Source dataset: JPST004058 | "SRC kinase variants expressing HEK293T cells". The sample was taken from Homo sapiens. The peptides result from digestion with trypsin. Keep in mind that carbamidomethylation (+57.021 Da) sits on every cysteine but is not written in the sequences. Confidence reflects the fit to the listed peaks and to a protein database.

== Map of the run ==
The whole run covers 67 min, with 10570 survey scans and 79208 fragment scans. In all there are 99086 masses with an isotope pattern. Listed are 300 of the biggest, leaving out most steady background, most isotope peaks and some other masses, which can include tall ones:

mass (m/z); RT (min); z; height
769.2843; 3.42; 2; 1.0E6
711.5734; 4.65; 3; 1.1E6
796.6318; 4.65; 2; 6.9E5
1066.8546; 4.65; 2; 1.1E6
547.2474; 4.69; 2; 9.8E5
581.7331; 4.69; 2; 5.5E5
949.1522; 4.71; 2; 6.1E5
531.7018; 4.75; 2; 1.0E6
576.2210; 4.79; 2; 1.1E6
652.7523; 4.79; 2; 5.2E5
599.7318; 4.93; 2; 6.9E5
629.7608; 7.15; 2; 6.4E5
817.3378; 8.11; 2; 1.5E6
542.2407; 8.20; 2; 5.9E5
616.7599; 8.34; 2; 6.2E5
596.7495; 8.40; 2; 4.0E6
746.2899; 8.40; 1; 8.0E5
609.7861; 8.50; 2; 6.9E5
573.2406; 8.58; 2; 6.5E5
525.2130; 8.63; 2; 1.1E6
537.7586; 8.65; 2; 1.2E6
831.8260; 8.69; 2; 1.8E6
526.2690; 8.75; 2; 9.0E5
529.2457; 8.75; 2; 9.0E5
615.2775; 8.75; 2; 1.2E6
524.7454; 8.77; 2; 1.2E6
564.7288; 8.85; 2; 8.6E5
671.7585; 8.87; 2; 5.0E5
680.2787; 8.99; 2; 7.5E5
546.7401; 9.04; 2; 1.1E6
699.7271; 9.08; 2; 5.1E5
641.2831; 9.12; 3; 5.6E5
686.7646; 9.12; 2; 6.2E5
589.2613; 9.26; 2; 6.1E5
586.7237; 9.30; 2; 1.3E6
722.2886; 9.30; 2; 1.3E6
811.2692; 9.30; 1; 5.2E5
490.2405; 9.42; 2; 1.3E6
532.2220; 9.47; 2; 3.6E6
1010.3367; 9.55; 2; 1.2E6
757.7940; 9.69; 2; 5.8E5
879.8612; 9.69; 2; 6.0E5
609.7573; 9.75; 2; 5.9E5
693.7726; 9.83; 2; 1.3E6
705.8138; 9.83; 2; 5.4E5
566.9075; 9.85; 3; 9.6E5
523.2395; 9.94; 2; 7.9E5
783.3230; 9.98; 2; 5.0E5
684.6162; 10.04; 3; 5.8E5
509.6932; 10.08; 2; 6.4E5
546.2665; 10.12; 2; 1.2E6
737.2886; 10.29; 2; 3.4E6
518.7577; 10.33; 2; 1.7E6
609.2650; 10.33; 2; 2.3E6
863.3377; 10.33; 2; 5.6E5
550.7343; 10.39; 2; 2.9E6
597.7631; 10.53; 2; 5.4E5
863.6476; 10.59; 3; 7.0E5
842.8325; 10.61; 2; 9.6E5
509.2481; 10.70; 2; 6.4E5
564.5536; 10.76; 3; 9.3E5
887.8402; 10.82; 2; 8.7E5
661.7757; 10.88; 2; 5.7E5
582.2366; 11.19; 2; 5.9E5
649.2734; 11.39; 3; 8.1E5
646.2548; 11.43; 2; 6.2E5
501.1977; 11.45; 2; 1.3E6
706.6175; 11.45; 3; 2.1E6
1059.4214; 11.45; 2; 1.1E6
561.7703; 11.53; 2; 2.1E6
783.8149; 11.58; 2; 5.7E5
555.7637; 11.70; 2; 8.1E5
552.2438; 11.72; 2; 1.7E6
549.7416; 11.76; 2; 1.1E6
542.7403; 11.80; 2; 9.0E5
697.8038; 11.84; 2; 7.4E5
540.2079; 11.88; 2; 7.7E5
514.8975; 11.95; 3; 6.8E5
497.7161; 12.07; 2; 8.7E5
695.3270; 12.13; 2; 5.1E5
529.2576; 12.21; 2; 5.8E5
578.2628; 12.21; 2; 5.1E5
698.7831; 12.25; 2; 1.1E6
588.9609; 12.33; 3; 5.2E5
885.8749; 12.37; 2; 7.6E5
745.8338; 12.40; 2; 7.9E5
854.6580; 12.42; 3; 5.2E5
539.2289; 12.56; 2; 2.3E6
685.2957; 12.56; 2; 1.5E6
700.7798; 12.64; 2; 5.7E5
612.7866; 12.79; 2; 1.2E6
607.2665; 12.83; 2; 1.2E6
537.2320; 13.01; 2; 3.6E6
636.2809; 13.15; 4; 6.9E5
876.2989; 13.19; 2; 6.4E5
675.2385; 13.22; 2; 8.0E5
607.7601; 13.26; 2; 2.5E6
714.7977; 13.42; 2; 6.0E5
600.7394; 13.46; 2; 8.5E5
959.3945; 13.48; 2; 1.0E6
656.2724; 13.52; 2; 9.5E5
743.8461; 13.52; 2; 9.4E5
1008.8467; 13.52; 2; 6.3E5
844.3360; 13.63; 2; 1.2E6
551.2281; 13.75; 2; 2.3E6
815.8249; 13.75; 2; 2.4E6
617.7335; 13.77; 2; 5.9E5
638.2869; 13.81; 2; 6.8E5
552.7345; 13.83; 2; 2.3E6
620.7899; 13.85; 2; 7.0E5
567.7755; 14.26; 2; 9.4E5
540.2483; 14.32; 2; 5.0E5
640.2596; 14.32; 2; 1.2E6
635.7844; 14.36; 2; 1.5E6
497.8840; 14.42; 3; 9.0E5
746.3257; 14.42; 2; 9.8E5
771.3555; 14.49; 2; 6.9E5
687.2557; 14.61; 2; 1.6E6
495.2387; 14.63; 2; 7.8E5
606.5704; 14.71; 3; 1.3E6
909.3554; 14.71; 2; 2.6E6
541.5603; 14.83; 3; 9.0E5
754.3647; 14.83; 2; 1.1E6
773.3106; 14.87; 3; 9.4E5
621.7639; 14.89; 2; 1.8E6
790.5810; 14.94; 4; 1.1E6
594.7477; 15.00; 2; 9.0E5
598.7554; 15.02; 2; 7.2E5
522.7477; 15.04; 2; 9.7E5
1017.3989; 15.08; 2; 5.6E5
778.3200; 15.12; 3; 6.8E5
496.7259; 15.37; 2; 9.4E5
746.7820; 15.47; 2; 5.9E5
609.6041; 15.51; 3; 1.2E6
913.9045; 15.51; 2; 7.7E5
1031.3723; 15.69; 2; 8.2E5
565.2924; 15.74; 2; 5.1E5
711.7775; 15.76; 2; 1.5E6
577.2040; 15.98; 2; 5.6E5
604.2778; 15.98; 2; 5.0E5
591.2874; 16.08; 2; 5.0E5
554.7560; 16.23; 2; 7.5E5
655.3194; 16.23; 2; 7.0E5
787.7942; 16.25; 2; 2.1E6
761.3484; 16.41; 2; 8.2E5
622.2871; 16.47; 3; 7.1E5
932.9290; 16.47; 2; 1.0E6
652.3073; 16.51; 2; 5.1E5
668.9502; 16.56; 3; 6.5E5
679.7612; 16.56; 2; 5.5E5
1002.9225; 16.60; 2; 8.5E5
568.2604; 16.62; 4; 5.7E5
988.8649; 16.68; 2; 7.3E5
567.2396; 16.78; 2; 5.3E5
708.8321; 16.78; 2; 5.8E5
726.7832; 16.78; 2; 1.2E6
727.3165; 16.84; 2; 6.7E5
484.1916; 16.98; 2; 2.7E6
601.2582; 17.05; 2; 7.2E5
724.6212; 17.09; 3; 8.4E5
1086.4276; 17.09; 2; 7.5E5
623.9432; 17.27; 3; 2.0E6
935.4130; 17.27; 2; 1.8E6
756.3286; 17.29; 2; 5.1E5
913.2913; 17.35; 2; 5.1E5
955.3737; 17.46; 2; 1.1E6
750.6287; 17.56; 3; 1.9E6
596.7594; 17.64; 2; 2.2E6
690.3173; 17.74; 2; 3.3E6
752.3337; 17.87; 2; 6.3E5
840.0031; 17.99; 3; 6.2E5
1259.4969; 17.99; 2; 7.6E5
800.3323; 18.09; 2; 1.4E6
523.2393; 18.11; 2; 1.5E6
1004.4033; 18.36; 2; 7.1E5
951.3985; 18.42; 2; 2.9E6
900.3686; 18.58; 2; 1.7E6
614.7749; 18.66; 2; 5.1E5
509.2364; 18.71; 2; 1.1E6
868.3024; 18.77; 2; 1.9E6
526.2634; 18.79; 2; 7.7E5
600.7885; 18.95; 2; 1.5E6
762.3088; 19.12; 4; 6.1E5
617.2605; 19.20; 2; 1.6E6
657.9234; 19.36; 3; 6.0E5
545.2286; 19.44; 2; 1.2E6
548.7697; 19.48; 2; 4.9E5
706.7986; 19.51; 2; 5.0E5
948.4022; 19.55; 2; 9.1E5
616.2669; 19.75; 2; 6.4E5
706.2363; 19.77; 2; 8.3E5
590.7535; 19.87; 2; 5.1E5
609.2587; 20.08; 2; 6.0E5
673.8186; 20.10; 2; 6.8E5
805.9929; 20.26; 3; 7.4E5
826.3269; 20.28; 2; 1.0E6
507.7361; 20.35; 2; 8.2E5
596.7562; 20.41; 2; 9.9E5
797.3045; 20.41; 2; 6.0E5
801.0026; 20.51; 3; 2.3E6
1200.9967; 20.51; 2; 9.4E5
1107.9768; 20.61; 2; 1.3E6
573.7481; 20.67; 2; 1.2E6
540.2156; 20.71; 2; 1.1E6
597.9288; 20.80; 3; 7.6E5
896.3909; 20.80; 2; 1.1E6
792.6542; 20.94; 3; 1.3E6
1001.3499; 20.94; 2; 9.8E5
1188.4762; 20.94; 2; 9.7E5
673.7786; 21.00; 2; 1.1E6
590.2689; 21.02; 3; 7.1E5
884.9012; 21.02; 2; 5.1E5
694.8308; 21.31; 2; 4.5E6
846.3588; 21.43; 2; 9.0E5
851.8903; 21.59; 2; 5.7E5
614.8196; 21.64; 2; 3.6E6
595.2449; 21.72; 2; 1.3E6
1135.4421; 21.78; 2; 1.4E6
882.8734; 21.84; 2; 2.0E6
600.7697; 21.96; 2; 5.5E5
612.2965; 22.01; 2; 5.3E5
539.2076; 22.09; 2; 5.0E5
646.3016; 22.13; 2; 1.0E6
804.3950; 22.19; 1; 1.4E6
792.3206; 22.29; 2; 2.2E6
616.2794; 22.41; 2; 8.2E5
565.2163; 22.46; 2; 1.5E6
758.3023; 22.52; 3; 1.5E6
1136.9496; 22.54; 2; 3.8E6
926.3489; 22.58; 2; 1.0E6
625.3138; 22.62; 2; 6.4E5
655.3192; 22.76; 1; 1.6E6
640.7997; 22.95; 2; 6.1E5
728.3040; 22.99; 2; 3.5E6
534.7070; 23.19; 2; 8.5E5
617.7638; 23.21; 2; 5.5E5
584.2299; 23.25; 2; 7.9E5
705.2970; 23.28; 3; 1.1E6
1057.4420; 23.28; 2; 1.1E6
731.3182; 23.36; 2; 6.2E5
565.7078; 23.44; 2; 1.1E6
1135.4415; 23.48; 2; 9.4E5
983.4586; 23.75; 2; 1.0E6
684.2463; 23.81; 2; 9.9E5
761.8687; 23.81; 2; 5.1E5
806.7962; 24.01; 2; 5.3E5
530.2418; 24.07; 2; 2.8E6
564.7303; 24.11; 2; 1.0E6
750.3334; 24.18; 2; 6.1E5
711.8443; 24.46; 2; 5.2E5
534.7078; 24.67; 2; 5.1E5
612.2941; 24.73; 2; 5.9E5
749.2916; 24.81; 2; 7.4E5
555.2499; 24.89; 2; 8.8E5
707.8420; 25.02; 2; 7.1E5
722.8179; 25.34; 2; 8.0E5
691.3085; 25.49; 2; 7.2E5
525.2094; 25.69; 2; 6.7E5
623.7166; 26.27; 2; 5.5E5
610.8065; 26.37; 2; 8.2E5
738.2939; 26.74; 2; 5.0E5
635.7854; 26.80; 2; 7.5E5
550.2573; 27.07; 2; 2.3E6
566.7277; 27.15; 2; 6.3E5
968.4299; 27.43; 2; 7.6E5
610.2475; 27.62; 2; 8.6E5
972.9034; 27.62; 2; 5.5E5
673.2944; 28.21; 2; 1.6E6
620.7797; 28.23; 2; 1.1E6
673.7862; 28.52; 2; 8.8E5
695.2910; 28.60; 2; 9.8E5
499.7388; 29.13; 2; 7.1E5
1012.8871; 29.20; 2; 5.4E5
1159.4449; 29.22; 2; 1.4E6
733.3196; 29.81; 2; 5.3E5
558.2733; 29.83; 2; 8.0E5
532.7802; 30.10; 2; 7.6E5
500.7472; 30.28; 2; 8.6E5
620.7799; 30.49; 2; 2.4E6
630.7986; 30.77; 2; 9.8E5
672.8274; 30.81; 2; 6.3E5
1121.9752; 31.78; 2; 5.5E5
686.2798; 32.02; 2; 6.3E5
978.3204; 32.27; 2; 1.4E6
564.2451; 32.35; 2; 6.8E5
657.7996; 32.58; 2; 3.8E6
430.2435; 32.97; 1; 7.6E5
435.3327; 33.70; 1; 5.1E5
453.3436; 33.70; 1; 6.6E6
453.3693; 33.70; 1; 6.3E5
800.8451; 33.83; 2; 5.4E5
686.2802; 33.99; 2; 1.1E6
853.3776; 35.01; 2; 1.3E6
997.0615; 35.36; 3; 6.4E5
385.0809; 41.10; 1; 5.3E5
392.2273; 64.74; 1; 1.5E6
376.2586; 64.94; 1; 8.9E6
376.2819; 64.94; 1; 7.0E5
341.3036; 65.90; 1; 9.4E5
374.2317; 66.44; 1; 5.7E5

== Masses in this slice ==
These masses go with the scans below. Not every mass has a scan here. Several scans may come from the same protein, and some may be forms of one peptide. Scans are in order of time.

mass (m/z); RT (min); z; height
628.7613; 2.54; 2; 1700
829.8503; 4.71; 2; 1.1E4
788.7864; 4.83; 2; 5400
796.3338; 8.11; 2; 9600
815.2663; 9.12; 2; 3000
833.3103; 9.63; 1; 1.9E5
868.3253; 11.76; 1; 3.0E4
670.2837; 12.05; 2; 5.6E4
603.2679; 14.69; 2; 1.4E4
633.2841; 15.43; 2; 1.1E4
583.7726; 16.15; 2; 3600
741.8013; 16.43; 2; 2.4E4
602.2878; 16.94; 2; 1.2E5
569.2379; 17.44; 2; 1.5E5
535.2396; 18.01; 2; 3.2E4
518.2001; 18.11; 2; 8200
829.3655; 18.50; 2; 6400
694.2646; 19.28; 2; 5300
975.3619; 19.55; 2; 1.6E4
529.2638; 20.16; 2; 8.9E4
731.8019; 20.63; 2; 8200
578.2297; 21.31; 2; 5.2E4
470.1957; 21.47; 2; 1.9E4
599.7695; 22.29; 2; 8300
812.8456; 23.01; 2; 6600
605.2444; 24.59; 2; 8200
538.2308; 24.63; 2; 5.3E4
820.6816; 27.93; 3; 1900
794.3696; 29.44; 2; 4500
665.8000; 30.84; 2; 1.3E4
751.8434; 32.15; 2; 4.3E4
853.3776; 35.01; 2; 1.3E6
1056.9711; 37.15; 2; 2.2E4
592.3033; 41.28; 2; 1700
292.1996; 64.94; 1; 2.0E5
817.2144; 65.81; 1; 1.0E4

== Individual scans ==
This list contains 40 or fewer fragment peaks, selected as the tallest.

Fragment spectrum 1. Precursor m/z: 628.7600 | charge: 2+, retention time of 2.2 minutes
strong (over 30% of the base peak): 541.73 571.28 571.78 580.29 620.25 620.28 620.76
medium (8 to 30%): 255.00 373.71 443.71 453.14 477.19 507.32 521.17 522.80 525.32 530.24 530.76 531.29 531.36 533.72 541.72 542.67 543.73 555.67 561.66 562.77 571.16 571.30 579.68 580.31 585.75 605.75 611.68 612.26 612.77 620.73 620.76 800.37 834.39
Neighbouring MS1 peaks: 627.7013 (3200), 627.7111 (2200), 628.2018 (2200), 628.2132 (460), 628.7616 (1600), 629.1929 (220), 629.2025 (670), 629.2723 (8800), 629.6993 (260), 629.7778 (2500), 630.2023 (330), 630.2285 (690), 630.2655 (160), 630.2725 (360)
ID: SSPSGNTQSS[+79.9663]PK
Confidence in the match: toss-up, 40%
Also possible: SSPSGNTQS[+79.9663]SPK - long shot, 10%
The peaks do not settle the modification site.
Source protein: B-cell CLL/lymphoma 9 protein (BCL9, O00512), if the peptide is right
Fragments explained for the first candidate:
541.73,y(10)++
620.25,parent-NH3++

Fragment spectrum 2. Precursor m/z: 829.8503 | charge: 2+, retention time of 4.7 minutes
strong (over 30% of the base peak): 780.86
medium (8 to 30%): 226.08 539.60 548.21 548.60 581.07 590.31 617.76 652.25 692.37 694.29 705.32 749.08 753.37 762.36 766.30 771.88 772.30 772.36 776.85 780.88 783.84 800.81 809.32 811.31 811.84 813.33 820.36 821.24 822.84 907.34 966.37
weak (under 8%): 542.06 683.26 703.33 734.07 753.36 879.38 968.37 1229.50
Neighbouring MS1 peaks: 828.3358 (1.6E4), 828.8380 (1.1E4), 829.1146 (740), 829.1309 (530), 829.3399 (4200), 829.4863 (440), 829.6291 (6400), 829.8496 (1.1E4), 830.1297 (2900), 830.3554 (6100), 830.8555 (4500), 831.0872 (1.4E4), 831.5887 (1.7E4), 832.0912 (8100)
ID: RVES[+79.9663]EESGDEEGKK
Confidence in the match: long shot, 35%
Also possible: RVESEES[+79.9663]GDEEGKK - long shot, 25%
The peaks do not settle the modification site.
Source protein: Protein phosphatase 1 regulatory subunit 7 (PPP1R7, Q15435), if the peptide is right
Fragments explained for the first candidate:
590.31,y(5)
762.36,y(7)
1229.50,b(11)-H3PO4
780.86,parent-H3PO4++

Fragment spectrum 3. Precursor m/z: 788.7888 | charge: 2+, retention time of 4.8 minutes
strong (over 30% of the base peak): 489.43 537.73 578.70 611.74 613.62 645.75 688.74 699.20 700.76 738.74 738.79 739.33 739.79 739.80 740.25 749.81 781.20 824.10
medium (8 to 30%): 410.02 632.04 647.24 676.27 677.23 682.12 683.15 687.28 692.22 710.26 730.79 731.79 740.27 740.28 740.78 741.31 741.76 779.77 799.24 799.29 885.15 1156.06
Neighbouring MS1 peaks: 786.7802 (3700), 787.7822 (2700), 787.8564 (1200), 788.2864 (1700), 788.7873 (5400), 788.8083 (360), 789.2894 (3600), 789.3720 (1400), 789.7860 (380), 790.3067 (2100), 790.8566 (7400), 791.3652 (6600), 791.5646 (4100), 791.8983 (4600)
ID: not identified

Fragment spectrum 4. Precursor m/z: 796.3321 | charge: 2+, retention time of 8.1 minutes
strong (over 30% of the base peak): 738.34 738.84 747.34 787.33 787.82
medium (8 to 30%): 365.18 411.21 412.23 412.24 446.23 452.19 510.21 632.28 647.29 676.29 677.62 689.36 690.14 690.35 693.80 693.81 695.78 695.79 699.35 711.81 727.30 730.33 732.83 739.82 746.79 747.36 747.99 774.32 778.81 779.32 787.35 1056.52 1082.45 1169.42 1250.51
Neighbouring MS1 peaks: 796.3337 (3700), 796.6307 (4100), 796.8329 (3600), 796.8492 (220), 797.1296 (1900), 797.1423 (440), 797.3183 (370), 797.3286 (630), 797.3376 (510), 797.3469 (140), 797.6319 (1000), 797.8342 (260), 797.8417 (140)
ID: VRSS[+79.9663]PSGNTQSS[+79.9663]PK
Confidence in the match: toss-up, 40%
Also possible: VRSS[+79.9663]PSGNTQS[+79.9663]SPK - long shot, 25%; VRSS[+79.9663]PSGNT[+79.9663]QSSPK - long shot, 5%; VRS[+79.9663]SPSGNTQSS[+79.9663]PK - long shot, 5%
The peaks do not settle the modification site.
Source protein: B-cell CLL/lymphoma 9 protein (BCL9, O00512), if the peptide is right
Fragments explained for the first candidate:
727.30,y(6)
1082.45,y(10)
746.79,y(13)++
510.21,b(4)
412.23,b(4)-H3PO4
676.29,b(6)-H2O
1250.51,b(12)-H3PO4
747.34,parent-H3PO4++
787.33,parent-H2O++
787.82,parent-NH3++

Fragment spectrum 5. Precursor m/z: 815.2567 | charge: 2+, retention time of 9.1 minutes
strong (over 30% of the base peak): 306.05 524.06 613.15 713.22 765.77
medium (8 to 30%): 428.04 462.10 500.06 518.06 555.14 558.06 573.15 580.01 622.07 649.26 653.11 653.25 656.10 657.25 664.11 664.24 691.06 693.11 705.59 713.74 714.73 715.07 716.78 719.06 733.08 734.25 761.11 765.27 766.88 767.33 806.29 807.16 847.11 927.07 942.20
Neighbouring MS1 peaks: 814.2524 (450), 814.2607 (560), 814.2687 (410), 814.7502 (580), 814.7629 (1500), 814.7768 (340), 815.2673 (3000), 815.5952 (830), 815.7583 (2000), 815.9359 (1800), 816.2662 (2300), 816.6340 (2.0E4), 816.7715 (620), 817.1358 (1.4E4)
ID: not identified

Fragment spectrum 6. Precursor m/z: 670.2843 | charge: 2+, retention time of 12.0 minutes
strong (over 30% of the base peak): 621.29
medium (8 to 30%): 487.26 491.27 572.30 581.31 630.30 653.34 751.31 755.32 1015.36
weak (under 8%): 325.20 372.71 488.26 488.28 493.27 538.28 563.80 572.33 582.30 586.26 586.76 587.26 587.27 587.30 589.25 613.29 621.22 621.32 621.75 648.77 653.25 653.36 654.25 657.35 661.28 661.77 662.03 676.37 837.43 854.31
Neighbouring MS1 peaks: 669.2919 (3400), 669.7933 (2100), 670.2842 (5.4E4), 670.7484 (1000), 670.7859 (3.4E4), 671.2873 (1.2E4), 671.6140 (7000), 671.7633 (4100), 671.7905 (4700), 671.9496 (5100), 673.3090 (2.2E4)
ID: no reliable match

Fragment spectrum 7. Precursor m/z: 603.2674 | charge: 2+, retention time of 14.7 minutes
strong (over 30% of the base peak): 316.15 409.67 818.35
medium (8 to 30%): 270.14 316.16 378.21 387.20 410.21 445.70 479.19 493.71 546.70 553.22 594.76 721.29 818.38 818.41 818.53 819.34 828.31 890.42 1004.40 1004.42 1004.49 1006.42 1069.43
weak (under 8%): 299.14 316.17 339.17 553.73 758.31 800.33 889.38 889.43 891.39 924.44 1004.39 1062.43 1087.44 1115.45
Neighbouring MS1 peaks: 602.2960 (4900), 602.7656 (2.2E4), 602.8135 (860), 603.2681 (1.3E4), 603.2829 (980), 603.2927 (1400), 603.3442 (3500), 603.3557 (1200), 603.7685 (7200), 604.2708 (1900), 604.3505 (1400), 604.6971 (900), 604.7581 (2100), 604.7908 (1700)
ID: VTDAPTY[+79.9663]TTR with an M+1 precursor
Confidence in the match: likely, 80%
Also possible: nothing close
Source protein: CDKN2A-interacting protein (CDKN2AIP, Q9NXV6), if the peptide is right
Peaks accounted for:
721.29,y(5)
818.35,y(6)
409.67,y(6)++
889.38,y(7)
1004.40,y(8)
553.22,y(9)++
316.15,b(3)
387.20,b(4)
828.31,b(7)
800.33,y(6)-H2O
493.71,y(8)-H2O++
1087.44,y(9)-H2O
270.14,internal APT

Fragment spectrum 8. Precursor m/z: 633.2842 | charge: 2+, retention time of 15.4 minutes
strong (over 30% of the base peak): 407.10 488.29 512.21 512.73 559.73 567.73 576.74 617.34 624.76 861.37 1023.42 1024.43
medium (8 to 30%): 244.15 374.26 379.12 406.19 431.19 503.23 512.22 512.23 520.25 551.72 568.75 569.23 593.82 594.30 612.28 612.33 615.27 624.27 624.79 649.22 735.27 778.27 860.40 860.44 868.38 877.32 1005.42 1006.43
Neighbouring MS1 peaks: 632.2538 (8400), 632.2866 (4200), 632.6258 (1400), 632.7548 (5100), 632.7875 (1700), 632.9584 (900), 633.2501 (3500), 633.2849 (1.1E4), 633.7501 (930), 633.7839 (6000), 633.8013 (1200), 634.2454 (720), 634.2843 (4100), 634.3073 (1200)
ID: LEYY[+79.9663]ENARK
Confidence in the match: likely, 75%
Also possible: LEY[+79.9663]YENARK - long shot, 25%
The peaks do not settle the modification site.
Source protein: Insulin receptor substrate 4 (IRS4, O14654)
Fragments explained for the first candidate:
488.29,y(4)
617.34,y(5)
1023.42,y(7)
512.22,y(7)++
576.74,y(8)++
649.22,b(4)
778.27,b(5)
1005.42,y(7)-H2O
567.73,y(8)-H2O++
551.72,b(8)-NH3++
624.27,parent-H2O++
624.76,parent-NH3++
1006.43,y(7)-H2O M+1
1024.43,y(7) M+1

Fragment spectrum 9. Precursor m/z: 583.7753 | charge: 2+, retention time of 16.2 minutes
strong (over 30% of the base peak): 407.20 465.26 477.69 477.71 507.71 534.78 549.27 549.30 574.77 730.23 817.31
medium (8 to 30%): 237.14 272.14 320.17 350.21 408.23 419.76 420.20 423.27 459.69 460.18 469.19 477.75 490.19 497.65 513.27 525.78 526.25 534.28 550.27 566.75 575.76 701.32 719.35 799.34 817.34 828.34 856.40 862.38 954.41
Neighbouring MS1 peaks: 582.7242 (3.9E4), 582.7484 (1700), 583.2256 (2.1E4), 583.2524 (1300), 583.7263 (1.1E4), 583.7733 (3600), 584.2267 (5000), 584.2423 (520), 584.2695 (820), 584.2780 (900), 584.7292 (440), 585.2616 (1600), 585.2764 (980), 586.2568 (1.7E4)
ID: LVHTS[+79.9663]PNYR
Confidence in the match: likely, 65%
Also possible: LVHT[+79.9663]SPNYR - long shot, 20%
The peaks do not settle the modification site.
Source protein: Probable E3 ubiquitin-protein ligase HERC1 (HERC1, Q15751)
Fragments explained for the first candidate:
549.27,y(4)
817.31,y(6)
477.69,y(7)++
350.21,b(3)
719.35,y(6)-H3PO4
856.40,y(7)-H3PO4
469.19,y(7)-NH3++
534.78,parent-H3PO4++
574.77,parent-H2O++

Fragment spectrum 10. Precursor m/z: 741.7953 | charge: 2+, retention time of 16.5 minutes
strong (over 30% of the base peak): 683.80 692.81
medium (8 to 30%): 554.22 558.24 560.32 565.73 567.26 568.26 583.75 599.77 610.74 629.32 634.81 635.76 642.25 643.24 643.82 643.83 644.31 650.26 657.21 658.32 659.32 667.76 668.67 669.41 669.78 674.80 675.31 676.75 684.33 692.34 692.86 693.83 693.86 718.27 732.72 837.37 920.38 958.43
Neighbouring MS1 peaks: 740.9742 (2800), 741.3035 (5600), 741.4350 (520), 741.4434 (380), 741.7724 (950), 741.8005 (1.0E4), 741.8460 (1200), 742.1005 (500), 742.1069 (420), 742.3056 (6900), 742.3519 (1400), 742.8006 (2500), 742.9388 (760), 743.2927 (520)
ID: LSS[+79.9663]AGPRS[+79.9663]PYCK
Confidence in the match: long shot, 35%
Also possible: LS[+79.9663]SAGPRS[+79.9663]PYCK - long shot, 15%
The peaks do not settle the modification site.
Source protein: ATPase family AAA domain-containing protein 2 (ATAD2, Q6PL18), if the peptide is right
Fragments explained for the first candidate:
567.26,y(4)
558.24,y(9)++
676.75,y(11)-NH3++
692.81,parent-H3PO4++

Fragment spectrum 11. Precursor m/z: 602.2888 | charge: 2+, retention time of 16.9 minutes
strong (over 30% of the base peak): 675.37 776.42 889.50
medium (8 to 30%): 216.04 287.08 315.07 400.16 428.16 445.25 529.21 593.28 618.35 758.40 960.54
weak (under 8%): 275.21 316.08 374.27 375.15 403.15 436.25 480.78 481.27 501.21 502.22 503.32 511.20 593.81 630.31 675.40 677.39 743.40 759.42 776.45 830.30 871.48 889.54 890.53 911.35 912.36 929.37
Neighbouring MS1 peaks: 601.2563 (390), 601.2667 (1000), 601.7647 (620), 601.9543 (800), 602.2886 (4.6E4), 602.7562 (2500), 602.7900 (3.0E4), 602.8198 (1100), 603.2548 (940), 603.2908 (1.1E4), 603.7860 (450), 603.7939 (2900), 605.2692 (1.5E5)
ID: Y[+79.9663]ALTGDEVKK
Confidence in the match: near certain, 99%
Also possible: nothing close
Source protein: Small ribosomal subunit protein eS4, X isoform (RPS4X, P62701) (or a close relative)
Peaks accounted for:
275.21,y(2)
374.27,y(3)
503.32,y(4)
618.35,y(5)
675.37,y(6)
776.42,y(7)
889.50,y(8)
445.25,y(8)++
960.54,y(9)
480.78,y(9)++
315.07,b(2)
428.16,b(3)
529.21,b(4)
830.30,b(7)
929.37,b(8)
758.40,y(7)-H2O
871.48,y(8)-H2O
436.25,y(8)-H2O++
511.20,b(4)-H2O
911.35,b(8)-H2O
216.04,a(1)
287.08,a(2)
400.16,a(3)
501.21,a(4)
593.28,parent-H2O++
403.15,internal TGDE

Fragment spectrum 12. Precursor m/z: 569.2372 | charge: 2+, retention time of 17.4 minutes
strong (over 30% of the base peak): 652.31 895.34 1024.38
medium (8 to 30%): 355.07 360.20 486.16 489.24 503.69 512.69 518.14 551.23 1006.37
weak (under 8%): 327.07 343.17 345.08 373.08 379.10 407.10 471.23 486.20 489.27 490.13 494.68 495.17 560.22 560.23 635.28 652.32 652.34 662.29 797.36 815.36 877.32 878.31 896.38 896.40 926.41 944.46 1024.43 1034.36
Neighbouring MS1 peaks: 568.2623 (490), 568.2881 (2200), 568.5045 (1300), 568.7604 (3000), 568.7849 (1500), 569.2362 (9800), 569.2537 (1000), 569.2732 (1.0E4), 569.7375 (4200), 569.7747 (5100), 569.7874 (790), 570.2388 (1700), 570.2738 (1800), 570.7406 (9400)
ID: LEY[+79.9663]YENAR
Confidence in the match: near certain, 99%
Also possible: nothing close
Source protein: Insulin receptor substrate 4 (IRS4, O14654)
Peaks accounted for:
360.20,y(3)
489.24,y(4)
652.31,y(5)
895.34,y(6)
1024.38,y(7)
512.69,y(7)++
486.16,b(3)
343.17,y(3)-NH3
471.23,y(4)-H2O
635.28,y(5)-NH3
877.32,y(6)-H2O
878.31,y(6)-NH3
1006.37,y(7)-H2O
503.69,y(7)-H2O++
560.22,parent-H2O++
379.10,internal Y[+79.9663]Y-CO
407.10,internal Y[+79.9663]Y

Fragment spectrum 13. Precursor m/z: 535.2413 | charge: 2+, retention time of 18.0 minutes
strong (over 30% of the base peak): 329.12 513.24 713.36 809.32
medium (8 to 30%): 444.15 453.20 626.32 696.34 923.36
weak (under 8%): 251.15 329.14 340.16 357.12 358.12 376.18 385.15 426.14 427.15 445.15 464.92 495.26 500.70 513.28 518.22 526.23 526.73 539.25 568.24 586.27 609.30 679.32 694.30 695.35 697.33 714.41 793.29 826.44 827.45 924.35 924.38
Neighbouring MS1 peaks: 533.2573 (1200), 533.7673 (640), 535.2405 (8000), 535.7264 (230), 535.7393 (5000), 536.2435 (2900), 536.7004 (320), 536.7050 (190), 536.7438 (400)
ID: Y[+79.9663]LSLHDNK
Confidence in the match: near certain, 99%
Also possible: nothing close
Source protein: WD repeat-containing protein 82 (WDR82, Q6UXN9)
Peaks accounted for:
376.18,y(3)
513.24,y(4)
626.32,y(5)
713.36,y(6)
826.44,y(7)
357.12,b(2)
444.15,b(3)
694.30,b(5)
809.32,b(6)
923.36,b(7)
609.30,y(5)-NH3
695.35,y(6)-H2O
696.34,y(6)-NH3
426.14,b(3)-H2O
329.12,a(2)
526.23,parent-H2O++
526.73,parent-NH3++

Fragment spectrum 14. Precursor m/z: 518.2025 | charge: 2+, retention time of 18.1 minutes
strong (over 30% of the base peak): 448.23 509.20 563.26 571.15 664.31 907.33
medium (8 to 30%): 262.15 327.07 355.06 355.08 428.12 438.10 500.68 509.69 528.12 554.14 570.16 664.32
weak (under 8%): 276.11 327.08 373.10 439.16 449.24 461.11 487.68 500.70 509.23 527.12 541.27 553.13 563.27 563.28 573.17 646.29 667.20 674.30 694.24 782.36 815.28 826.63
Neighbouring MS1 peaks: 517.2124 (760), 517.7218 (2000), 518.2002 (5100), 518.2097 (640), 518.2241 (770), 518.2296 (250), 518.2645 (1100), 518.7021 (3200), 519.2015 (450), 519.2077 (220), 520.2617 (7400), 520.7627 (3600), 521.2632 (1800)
ID: QY[+79.9663]TDWSR
Confidence in the match: near certain, 99%
Also possible: nothing close
Source protein: U3 small nucleolar RNA-associated protein 4 homolog (UTP4, Q969X6)
Peaks accounted for:
262.15,y(2)
448.23,y(3)
563.26,y(4)
664.31,y(5)
907.33,y(6)
646.29,y(5)-H2O
355.06,b(2)-NH3
570.16,b(4)-H2O
571.15,b(4)-NH3
509.20,parent-H2O++
509.69,parent-NH3++

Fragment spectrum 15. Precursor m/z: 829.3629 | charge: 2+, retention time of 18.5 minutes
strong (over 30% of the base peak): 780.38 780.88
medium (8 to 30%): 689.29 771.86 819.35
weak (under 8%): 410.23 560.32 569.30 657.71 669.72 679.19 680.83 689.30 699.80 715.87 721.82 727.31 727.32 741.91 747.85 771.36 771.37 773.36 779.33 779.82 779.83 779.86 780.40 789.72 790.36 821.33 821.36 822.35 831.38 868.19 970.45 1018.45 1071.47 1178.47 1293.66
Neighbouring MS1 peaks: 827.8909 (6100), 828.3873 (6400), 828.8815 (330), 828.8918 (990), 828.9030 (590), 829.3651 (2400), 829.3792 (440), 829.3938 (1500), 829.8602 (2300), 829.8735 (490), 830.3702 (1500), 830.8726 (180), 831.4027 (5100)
ID: SSGGREDLES[+79.9663]SGLQR
Confidence in the match: toss-up, 45%
Also possible: SSGGREDLESS[+79.9663]GLQR - long shot, 15%
The peaks do not settle the modification site.
Source protein: Jupiter microtubule associated homolog 1 (JPT1, Q9UK76), if the peptide is right
Fragments explained for the first candidate:
560.32,y(5)
727.31,y(6)
689.29,b(7)
780.38,parent-H3PO4++
780.88,parent-H3PO4++ M+1

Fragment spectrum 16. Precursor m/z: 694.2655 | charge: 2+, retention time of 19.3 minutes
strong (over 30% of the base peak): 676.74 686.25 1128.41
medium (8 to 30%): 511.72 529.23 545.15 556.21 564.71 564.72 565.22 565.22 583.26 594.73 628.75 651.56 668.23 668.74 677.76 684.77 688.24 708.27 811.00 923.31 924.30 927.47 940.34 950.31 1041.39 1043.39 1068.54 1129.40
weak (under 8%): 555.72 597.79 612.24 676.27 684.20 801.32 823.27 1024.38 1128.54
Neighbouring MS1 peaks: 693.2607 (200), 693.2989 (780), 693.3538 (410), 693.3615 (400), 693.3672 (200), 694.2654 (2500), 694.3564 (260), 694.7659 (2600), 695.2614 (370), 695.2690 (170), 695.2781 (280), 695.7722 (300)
ID: MQSTY[+79.9663]NYNMR
Confidence in the match: very likely, 85%
Also possible: MQSTYNY[+79.9663]NMR - long shot, 10%
The peaks do not settle the modification site.
Source protein: Double-stranded RNA-binding protein Staufen homolog 1 (STAU1, O95793)
Fragments explained for the first candidate:
583.26,y(4)
940.34,y(6)
1041.39,y(7)
1128.41,y(8)
564.71,y(8)++
628.75,y(9)++
923.31,y(6)-NH3
555.72,y(8)-H2O++
556.21,y(8)-NH3++
950.31,b(7)-H2O

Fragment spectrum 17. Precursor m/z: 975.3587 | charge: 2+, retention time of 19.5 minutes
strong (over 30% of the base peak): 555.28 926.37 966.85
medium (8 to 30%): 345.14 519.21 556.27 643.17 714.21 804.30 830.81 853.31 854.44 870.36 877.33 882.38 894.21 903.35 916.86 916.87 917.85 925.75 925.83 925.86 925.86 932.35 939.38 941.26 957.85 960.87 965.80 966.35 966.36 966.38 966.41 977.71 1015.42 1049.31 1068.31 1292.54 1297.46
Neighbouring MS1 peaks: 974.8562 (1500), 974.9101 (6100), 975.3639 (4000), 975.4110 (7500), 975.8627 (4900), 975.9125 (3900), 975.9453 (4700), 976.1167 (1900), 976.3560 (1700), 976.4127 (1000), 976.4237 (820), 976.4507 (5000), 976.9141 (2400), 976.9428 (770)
ID: not identified

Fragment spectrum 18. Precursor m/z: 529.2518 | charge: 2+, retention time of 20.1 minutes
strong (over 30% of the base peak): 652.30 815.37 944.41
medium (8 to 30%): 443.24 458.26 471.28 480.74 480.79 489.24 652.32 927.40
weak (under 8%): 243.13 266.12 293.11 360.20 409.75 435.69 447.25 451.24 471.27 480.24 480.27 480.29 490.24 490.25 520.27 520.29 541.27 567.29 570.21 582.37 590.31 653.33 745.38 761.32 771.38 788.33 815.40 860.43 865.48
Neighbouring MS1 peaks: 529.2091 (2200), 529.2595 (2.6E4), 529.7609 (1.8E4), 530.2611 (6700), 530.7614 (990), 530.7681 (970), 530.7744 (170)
Compared with scan 12, the neutral mass is about 79.97 Da lighter. Recurring here: that scan's y(3), y(4) and y(5). Shifted by that mass: that scan's y(6) to 815.37, y(7) to 944.41.
ID: LEYYENAR
Confidence in the match: near certain, 99%
Also possible: nothing close
Source protein: Insulin receptor substrate 4 (IRS4, O14654)
Peaks accounted for:
360.20,y(3)
489.24,y(4)
652.30,y(5)
815.37,y(6)
944.41,y(7)
243.13,b(2)
927.40,y(7)-NH3
293.11,internal EY

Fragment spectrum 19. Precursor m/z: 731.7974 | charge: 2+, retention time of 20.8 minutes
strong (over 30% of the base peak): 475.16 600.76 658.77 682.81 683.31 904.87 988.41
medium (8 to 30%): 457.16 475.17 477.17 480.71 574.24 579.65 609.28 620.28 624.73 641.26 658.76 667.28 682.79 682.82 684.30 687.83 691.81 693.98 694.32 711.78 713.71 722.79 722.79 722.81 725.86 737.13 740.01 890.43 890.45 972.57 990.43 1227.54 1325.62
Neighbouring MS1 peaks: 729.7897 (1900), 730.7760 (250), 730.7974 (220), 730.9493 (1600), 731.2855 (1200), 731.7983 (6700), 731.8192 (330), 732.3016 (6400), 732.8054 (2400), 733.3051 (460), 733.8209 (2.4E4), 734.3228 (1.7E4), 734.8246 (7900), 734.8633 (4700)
ID: HS[+79.9663]EGLREVPDDE
Confidence in the match: very likely, 90%
Also possible: nothing close
Source protein: MTOR-associated protein MEAK7 (MEAK7, Q6P9B6)
Peaks accounted for:
475.16,y(4)
574.24,y(5)
988.41,b(8)
600.76,b(10)++
457.16,y(4)-H2O
1227.54,y(11)-H3PO4
890.45,b(8)-H3PO4
609.28,b(11)-H3PO4++
682.81,parent-H3PO4++
722.79,parent-H2O++
683.31,parent-H3PO4++ M+1

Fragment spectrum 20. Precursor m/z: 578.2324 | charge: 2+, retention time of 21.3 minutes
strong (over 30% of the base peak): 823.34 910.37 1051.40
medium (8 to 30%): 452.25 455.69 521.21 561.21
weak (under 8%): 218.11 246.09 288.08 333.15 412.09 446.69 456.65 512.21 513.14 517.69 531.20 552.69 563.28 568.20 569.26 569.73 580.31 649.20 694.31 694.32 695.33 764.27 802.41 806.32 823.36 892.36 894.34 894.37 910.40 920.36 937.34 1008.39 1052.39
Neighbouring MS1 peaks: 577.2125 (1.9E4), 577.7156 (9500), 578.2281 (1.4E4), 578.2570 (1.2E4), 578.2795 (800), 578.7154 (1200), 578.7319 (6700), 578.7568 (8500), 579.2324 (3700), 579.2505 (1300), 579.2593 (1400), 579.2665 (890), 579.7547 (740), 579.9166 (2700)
ID: NMSY[+79.9663]QGFTK
Confidence in the match: near certain, 99%
Also possible: nothing close
Source protein: Leucine--tRNA ligase, cytoplasmic (LARS1, Q9P2J5)
Peaks accounted for:
452.25,y(4)
580.31,y(5)
823.34,y(6)
910.37,y(7)
455.69,y(7)++
521.21,y(8)++
563.28,y(5)-NH3
806.32,y(6)-NH3
892.36,y(7)-H2O
446.69,y(7)-H2O++
512.21,y(8)-H2O++
569.73,parent-NH3++

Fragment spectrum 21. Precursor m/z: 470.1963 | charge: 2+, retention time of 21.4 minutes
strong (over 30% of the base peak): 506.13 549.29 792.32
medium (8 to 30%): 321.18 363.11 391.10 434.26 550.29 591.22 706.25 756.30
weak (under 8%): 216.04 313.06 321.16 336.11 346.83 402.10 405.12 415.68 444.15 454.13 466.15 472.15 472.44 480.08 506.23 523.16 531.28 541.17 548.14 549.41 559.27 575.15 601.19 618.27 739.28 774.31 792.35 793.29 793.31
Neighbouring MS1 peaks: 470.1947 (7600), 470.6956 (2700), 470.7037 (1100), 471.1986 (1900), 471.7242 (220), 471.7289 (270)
ID: FY[+79.9663]DLSSK
Confidence in the match: near certain, 99%
Also possible: nothing close
Source protein: 26S proteasome non-ATPase regulatory subunit 13 (PSMD13, Q9UNM6)
Peaks accounted for:
321.18,y(3)
434.26,y(4)
549.29,y(5)
792.32,y(6)
391.10,b(2)
506.13,b(3)
706.25,b(5)
793.29,b(6)
531.28,y(5)-H2O
774.31,y(6)-H2O
363.11,a(2)
472.15,internal Y[+79.9663]DL

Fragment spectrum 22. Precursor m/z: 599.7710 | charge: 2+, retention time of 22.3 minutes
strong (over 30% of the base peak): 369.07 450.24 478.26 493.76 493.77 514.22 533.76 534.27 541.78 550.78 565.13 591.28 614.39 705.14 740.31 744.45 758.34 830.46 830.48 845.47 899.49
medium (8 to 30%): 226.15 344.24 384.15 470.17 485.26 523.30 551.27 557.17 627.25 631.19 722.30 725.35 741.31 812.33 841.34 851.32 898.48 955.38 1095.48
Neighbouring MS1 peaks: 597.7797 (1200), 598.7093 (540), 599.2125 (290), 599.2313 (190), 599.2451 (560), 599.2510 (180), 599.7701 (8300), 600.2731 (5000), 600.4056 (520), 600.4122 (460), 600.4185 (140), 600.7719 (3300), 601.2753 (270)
ID: NSS[+79.9663]SESAIVPK
Confidence in the match: very likely, 90%
Also possible: NSSS[+79.9663]ESAIVPK - long shot, 5%
The peaks do not settle the modification site.
Source protein: Intermembrane lipid transfer protein VPS13D (VPS13D, Q5THJ4)
Fragments explained for the first candidate:
614.39,y(6)
830.46,y(8)
369.07,b(3)
955.38,b(9)
226.15,y(2)-H2O
899.49,y(9)-H3PO4
450.24,y(9)-H3PO4++
493.76,y(10)-H3PO4++
758.34,b(8)-H3PO4
550.78,parent-H3PO4++

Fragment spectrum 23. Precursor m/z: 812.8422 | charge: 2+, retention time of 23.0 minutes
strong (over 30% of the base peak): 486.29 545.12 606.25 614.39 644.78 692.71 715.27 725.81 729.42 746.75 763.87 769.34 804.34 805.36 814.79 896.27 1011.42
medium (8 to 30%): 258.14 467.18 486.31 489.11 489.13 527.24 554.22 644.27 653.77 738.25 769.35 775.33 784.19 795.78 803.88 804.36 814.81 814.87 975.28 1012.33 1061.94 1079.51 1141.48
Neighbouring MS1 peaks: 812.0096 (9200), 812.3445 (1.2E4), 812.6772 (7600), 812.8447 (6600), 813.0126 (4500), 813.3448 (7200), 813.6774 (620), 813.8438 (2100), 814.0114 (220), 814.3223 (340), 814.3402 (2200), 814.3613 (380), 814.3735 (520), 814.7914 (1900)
ID: SSYEDY[+79.9663]ADKPLEK
Confidence in the match: near certain, 98%
Also possible: nothing close
Source protein: Bromodomain-containing protein 9 (BRD9, Q9H8M2)
Peaks accounted for:
486.29,y(4)
614.39,y(5)
729.42,y(6)
644.27,y(10)++
725.81,y(11)++
769.34,y(12)++
467.18,b(4)
896.27,b(7)
258.14,y(2)-H2O
1141.48,y(9)-NH3
763.87,parent-H3PO4++
804.34,parent-NH3++

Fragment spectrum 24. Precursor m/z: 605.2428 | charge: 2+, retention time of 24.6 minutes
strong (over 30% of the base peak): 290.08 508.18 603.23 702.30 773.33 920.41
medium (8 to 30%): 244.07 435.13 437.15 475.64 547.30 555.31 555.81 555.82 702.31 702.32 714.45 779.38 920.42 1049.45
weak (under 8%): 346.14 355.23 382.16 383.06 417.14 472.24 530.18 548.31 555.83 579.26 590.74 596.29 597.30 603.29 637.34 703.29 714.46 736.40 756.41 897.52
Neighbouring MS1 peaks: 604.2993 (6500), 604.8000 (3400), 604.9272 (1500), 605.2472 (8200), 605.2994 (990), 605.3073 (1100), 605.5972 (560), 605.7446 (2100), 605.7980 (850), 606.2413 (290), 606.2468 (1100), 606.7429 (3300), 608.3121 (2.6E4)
ID: CEFAVGY[+79.9663]QR
Confidence in the match: near certain, 99%
Also possible: nothing close
Source protein: Leucine--tRNA ligase, cytoplasmic (LARS1, Q9P2J5)
Peaks accounted for:
603.23,y(4)
702.30,y(5)
773.33,y(6)
920.41,y(7)
1049.45,y(8)
290.08,b(2)
437.15,b(3)
508.18,b(4)

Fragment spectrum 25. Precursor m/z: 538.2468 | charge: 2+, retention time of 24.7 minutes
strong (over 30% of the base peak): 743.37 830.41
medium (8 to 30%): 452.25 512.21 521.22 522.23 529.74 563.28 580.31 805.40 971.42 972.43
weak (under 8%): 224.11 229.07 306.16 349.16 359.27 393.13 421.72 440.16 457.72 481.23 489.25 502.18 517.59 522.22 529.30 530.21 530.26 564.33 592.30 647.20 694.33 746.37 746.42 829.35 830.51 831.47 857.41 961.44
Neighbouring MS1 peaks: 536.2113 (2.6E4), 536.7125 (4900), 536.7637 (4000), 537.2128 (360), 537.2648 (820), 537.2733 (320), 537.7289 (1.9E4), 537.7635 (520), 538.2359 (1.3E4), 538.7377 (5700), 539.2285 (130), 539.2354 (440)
Relative to scan 20, this peptide measures about 79.97 Da lighter. Recurring here: scan 20's y(4) and y(5). Moved by the same mass, divided by the ion's charge: scan 20's y(6) to 743.37, y(7) to 830.41, y(8)++ to 481.23.
ID: NMSYQGFTK
Confidence in the match: near certain, 99%
Also possible: nothing close
Source protein: Leucine--tRNA ligase, cytoplasmic (LARS1, Q9P2J5)
Peaks accounted for:
452.25,y(4)
580.31,y(5)
743.37,y(6)
830.41,y(7)
961.44,y(8)
481.23,y(8)++
563.28,y(5)-NH3
229.07,b(2)-NH3

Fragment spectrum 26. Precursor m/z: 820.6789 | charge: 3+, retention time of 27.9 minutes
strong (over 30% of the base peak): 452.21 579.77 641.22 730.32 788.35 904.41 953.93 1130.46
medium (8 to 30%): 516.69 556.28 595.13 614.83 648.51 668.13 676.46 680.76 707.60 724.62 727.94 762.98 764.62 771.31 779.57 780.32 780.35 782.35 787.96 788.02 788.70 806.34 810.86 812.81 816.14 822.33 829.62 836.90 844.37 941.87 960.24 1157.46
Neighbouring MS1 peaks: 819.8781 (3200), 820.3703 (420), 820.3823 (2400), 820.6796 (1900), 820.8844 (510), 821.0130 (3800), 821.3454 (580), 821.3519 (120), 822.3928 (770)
ID: SIS[+79.9663]ADSFDQRDPGTPNDDSDIK
Confidence in the match: likely, 65%
Also possible: S[+79.9663]ISADSFDQRDPGTPNDDSDIK - long shot, 10%; SISADS[+79.9663]FDQRDPGTPNDDSDIK - long shot, 5%
The peaks do not settle the modification site.
Source protein: B-cell CLL/lymphoma 9 protein (BCL9, O00512)
Fragments explained for the first candidate:
806.34,y(7)
452.21,y(8)++
579.77,y(11)++
953.93,y(17)++
1130.46,y(20)++
641.22,b(6)
1157.46,b(21)++
788.35,y(7)-H2O
730.32,b(14)-H3PO4++
788.02,parent-H3PO4+++

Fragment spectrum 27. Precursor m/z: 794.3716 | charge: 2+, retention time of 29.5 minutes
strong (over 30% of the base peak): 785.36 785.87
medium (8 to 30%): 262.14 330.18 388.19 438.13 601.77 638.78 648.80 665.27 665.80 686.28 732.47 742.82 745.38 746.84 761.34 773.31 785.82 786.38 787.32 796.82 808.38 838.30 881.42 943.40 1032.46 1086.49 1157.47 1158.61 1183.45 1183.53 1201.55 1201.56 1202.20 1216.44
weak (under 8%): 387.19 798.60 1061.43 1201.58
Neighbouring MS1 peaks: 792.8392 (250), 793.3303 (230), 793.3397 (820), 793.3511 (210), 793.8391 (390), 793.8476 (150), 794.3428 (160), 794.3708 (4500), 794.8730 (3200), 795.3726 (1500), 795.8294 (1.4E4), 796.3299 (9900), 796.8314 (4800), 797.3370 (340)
ID: EKEPEY[+79.9663]TLLTER
Confidence in the match: very likely, 90%
Also possible: nothing close
Source protein: Double-stranded RNA-binding protein Staufen homolog 1 (STAU1, O95793)
Peaks accounted for:
1201.55,y(9)
665.80,y(10)++
387.19,b(3)
1183.53,b(9)
388.19,y(3)-NH3
1086.49,y(8)-H2O
838.30,b(6)-H2O
745.38,parent-H3PO4++
785.36,parent-H2O++
785.87,parent-NH3++

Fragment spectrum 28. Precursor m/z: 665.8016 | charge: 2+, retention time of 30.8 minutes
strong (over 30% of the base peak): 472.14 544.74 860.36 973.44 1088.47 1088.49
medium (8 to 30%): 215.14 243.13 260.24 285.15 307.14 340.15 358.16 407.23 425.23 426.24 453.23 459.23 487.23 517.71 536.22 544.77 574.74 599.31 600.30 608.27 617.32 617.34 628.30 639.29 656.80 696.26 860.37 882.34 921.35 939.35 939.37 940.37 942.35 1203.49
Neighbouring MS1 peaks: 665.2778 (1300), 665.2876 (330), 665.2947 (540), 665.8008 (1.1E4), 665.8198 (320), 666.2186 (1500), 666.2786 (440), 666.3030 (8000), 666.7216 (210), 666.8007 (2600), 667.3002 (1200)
ID: ELDLY[+79.9663]DNQIK
Confidence in the match: very likely, 90%
Also possible: nothing close
Source protein: Protein phosphatase 1 regulatory subunit 7 (PPP1R7, Q15435)
Peaks accounted for:
617.32,y(5)
860.36,y(6)
973.44,y(7)
487.23,y(7)++
1088.47,y(8)
544.74,y(8)++
243.13,b(2)
358.16,b(3)
599.31,y(5)-H2O
600.30,y(5)-NH3
536.22,y(8)-NH3++
340.15,b(3)-H2O
453.23,b(4)-H2O
696.26,b(5)-H2O
656.80,parent-H2O++
472.14,internal DLY[+79.9663]

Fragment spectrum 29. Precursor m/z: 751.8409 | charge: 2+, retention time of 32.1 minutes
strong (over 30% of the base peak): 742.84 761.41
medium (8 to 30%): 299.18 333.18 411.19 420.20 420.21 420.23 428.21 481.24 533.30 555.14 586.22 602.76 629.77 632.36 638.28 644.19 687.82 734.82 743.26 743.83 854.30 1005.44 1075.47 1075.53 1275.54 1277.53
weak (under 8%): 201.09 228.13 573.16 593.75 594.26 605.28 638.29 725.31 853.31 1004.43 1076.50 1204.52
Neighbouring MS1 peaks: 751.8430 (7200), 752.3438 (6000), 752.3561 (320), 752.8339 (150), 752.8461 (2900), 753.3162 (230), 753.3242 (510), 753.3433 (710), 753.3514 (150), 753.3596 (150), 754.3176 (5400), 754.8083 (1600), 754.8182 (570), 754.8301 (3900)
ID: QVAEAY[+79.9663]EVLSDAK
Confidence in the match: near certain, 99%
Also possible: nothing close
Source protein: DnaJ homolog subfamily B member 6 (DNAJB6, O75190) (or a close relative)
Peaks accounted for:
333.18,y(3)
420.20,y(4)
533.30,y(5)
632.36,y(6)
761.41,y(7)
1004.43,y(8)
1075.47,y(9)
1204.52,y(10)
602.76,y(10)++
1275.54,y(11)
638.28,y(11)++
687.82,y(12)++
228.13,b(2)
299.18,b(3)
428.21,b(4)
593.75,y(10)-H2O++
594.26,y(10)-NH3++
629.77,y(11)-NH3++
411.19,b(4)-NH3
481.24,b(5)-H2O
853.31,b(7)-H2O
854.30,b(7)-NH3
742.84,parent-H2O++
201.09,internal AE
573.16,internal EAY[+79.9663]E

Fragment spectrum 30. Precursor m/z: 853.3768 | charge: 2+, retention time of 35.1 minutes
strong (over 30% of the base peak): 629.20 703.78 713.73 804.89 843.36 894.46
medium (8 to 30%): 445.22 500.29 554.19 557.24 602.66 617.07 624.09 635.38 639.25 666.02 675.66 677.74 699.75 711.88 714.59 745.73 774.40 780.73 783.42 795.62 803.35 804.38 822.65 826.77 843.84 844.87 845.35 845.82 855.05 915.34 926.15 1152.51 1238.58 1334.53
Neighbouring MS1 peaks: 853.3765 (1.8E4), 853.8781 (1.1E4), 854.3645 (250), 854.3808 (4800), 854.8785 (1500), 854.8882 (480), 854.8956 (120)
ID: RNSSEAS[+79.9663]SGDFLDLK
Confidence in the match: long shot, 30%
Also possible: RNSS[+79.9663]EASSGDFLDLK - long shot, 15%; RNS[+79.9663]SEASSGDFLDLK - long shot, 10%
The peaks do not settle the modification site.
Source protein: Jupiter microtubule associated homolog 1 (JPT1, Q9UK76), if the peptide is right
Fragments explained for the first candidate:
635.38,y(5)
894.46,y(8)
445.22,b(4)
557.24,b(5)-NH3
804.38,parent-H3PO4++
844.87,parent-NH3++

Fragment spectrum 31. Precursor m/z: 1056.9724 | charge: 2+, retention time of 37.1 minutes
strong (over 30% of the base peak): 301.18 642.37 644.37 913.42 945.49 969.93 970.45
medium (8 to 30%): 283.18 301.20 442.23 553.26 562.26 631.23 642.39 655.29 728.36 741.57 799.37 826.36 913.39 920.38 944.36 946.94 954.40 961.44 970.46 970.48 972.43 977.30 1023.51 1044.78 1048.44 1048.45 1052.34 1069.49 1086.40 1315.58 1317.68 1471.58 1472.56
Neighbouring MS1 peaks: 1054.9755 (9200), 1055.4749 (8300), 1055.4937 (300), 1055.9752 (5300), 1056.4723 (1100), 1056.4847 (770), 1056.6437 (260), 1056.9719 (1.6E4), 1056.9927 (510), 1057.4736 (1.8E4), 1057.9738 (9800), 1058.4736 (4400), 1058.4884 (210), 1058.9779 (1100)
ID: SSPLGQNDNSEY[+79.9663]VPMLPGK
Confidence in the match: likely, 65%
Also possible: SSPLGQNDNS[+79.9663]EYVPMLPGK - long shot, 20%
The peaks do not settle the modification site.
Source protein: Insulin receptor substrate 4 (IRS4, O14654)
Fragments explained for the first candidate:
301.18,y(3)
642.37,y(6)
969.93,y(17)++
442.23,b(5)
799.37,b(8)
913.39,b(9)
1471.58,b(13)
961.44,y(17)-NH3++
553.26,b(6)-NH3
1048.45,parent-NH3++

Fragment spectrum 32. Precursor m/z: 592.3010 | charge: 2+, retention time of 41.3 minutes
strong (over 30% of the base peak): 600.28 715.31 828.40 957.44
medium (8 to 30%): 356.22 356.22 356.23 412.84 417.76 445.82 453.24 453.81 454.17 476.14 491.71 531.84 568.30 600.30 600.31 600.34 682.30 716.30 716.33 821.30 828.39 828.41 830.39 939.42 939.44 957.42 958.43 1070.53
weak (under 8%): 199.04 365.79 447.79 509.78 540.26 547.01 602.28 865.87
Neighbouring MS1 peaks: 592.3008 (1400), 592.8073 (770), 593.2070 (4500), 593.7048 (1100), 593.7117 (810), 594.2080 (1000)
ID: LLEIDPY[+79.9663]LK
Confidence in the match: likely, 80%
Also possible: nothing close
Peaks accounted for:
600.28,y(4)
715.31,y(5)
828.39,y(6)
957.44,y(7)
1070.53,y(8)
356.22,b(3)
939.42,y(7)-H2O
356.22,internal LEI
454.17,internal PY[+79.9663]L

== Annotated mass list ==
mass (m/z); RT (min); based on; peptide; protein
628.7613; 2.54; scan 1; SSPSGNTQSS[+79.9663]PK (only a guess); BCL9, if the peptide is right
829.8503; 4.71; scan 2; RVES[+79.9663]EESGDEEGKK (only a guess); PPP1R7, if the peptide is right
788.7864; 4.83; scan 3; unassigned; -
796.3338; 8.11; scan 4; VRSS[+79.9663]PSGNTQSS[+79.9663]PK (only a guess); BCL9, if the peptide is right
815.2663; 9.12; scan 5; unassigned; -
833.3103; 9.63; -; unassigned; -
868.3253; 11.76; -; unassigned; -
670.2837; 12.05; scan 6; unassigned; -
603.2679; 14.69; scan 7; VTDAPTY[+79.9663]TTR with an M+1 precursor (uncertain); CDKN2AIP, if the peptide is right
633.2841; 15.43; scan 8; LEYY[+79.9663]ENARK (site uncertain); IRS4
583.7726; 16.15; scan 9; LVHTS[+79.9663]PNYR (site uncertain); HERC1
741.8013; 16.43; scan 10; LSS[+79.9663]AGPRS[+79.9663]PYCK (only a guess); ATAD2, if the peptide is right
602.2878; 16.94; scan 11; Y[+79.9663]ALTGDEVKK; RPS4X (or a close relative)
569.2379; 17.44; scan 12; LEY[+79.9663]YENAR; IRS4
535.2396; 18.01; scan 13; Y[+79.9663]LSLHDNK; WDR82
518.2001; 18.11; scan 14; QY[+79.9663]TDWSR; UTP4
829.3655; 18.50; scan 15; SSGGREDLES[+79.9663]SGLQR (only a guess); JPT1, if the peptide is right
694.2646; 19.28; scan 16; MQSTY[+79.9663]NYNMR (site uncertain); STAU1
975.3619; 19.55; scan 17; unassigned; -
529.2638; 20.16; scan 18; LEYYENAR; IRS4
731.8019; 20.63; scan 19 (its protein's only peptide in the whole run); HS[+79.9663]EGLREVPDDE; MEAK7 (rests on one peptide)
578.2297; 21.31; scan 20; NMSY[+79.9663]QGFTK; LARS1
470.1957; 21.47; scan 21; FY[+79.9663]DLSSK; PSMD13
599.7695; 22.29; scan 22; NSS[+79.9663]SESAIVPK (site uncertain); VPS13D
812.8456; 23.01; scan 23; SSYEDY[+79.9663]ADKPLEK; BRD9
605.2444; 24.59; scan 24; CEFAVGY[+79.9663]QR; LARS1
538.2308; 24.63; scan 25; NMSYQGFTK; LARS1
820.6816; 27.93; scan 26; SIS[+79.9663]ADSFDQRDPGTPNDDSDIK (site uncertain); BCL9
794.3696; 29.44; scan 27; EKEPEY[+79.9663]TLLTER; STAU1
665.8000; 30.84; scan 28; ELDLY[+79.9663]DNQIK; PPP1R7
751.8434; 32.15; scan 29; QVAEAY[+79.9663]EVLSDAK; DNAJB6 (or a close relative)
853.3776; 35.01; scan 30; RNSSEAS[+79.9663]SGDFLDLK (only a guess); JPT1, if the peptide is right
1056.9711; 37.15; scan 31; SSPLGQNDNSEY[+79.9663]VPMLPGK (site uncertain); IRS4
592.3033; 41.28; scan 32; LLEIDPY[+79.9663]LK (uncertain); -
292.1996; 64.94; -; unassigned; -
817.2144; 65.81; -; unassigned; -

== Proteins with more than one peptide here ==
- Scans 8, 12, 18 and 31: 3 peptides of Insulin receptor substrate 4 (IRS4, O14654). These scans cover residues 109-117 and 817-835 of its 1257 residues.
- Scans 16 and 27: 2 peptides of Double-stranded RNA-binding protein Staufen homolog 1 (STAU1, O95793). These scans cover residues 99-108 and 300-311 of its 577 residues.
- Scans 20, 24 and 25: 2 peptides of Leucine--tRNA ligase, cytoplasmic (LARS1, Q9P2J5). These scans cover residues 70-78 and 333-341 of its 1176 residues.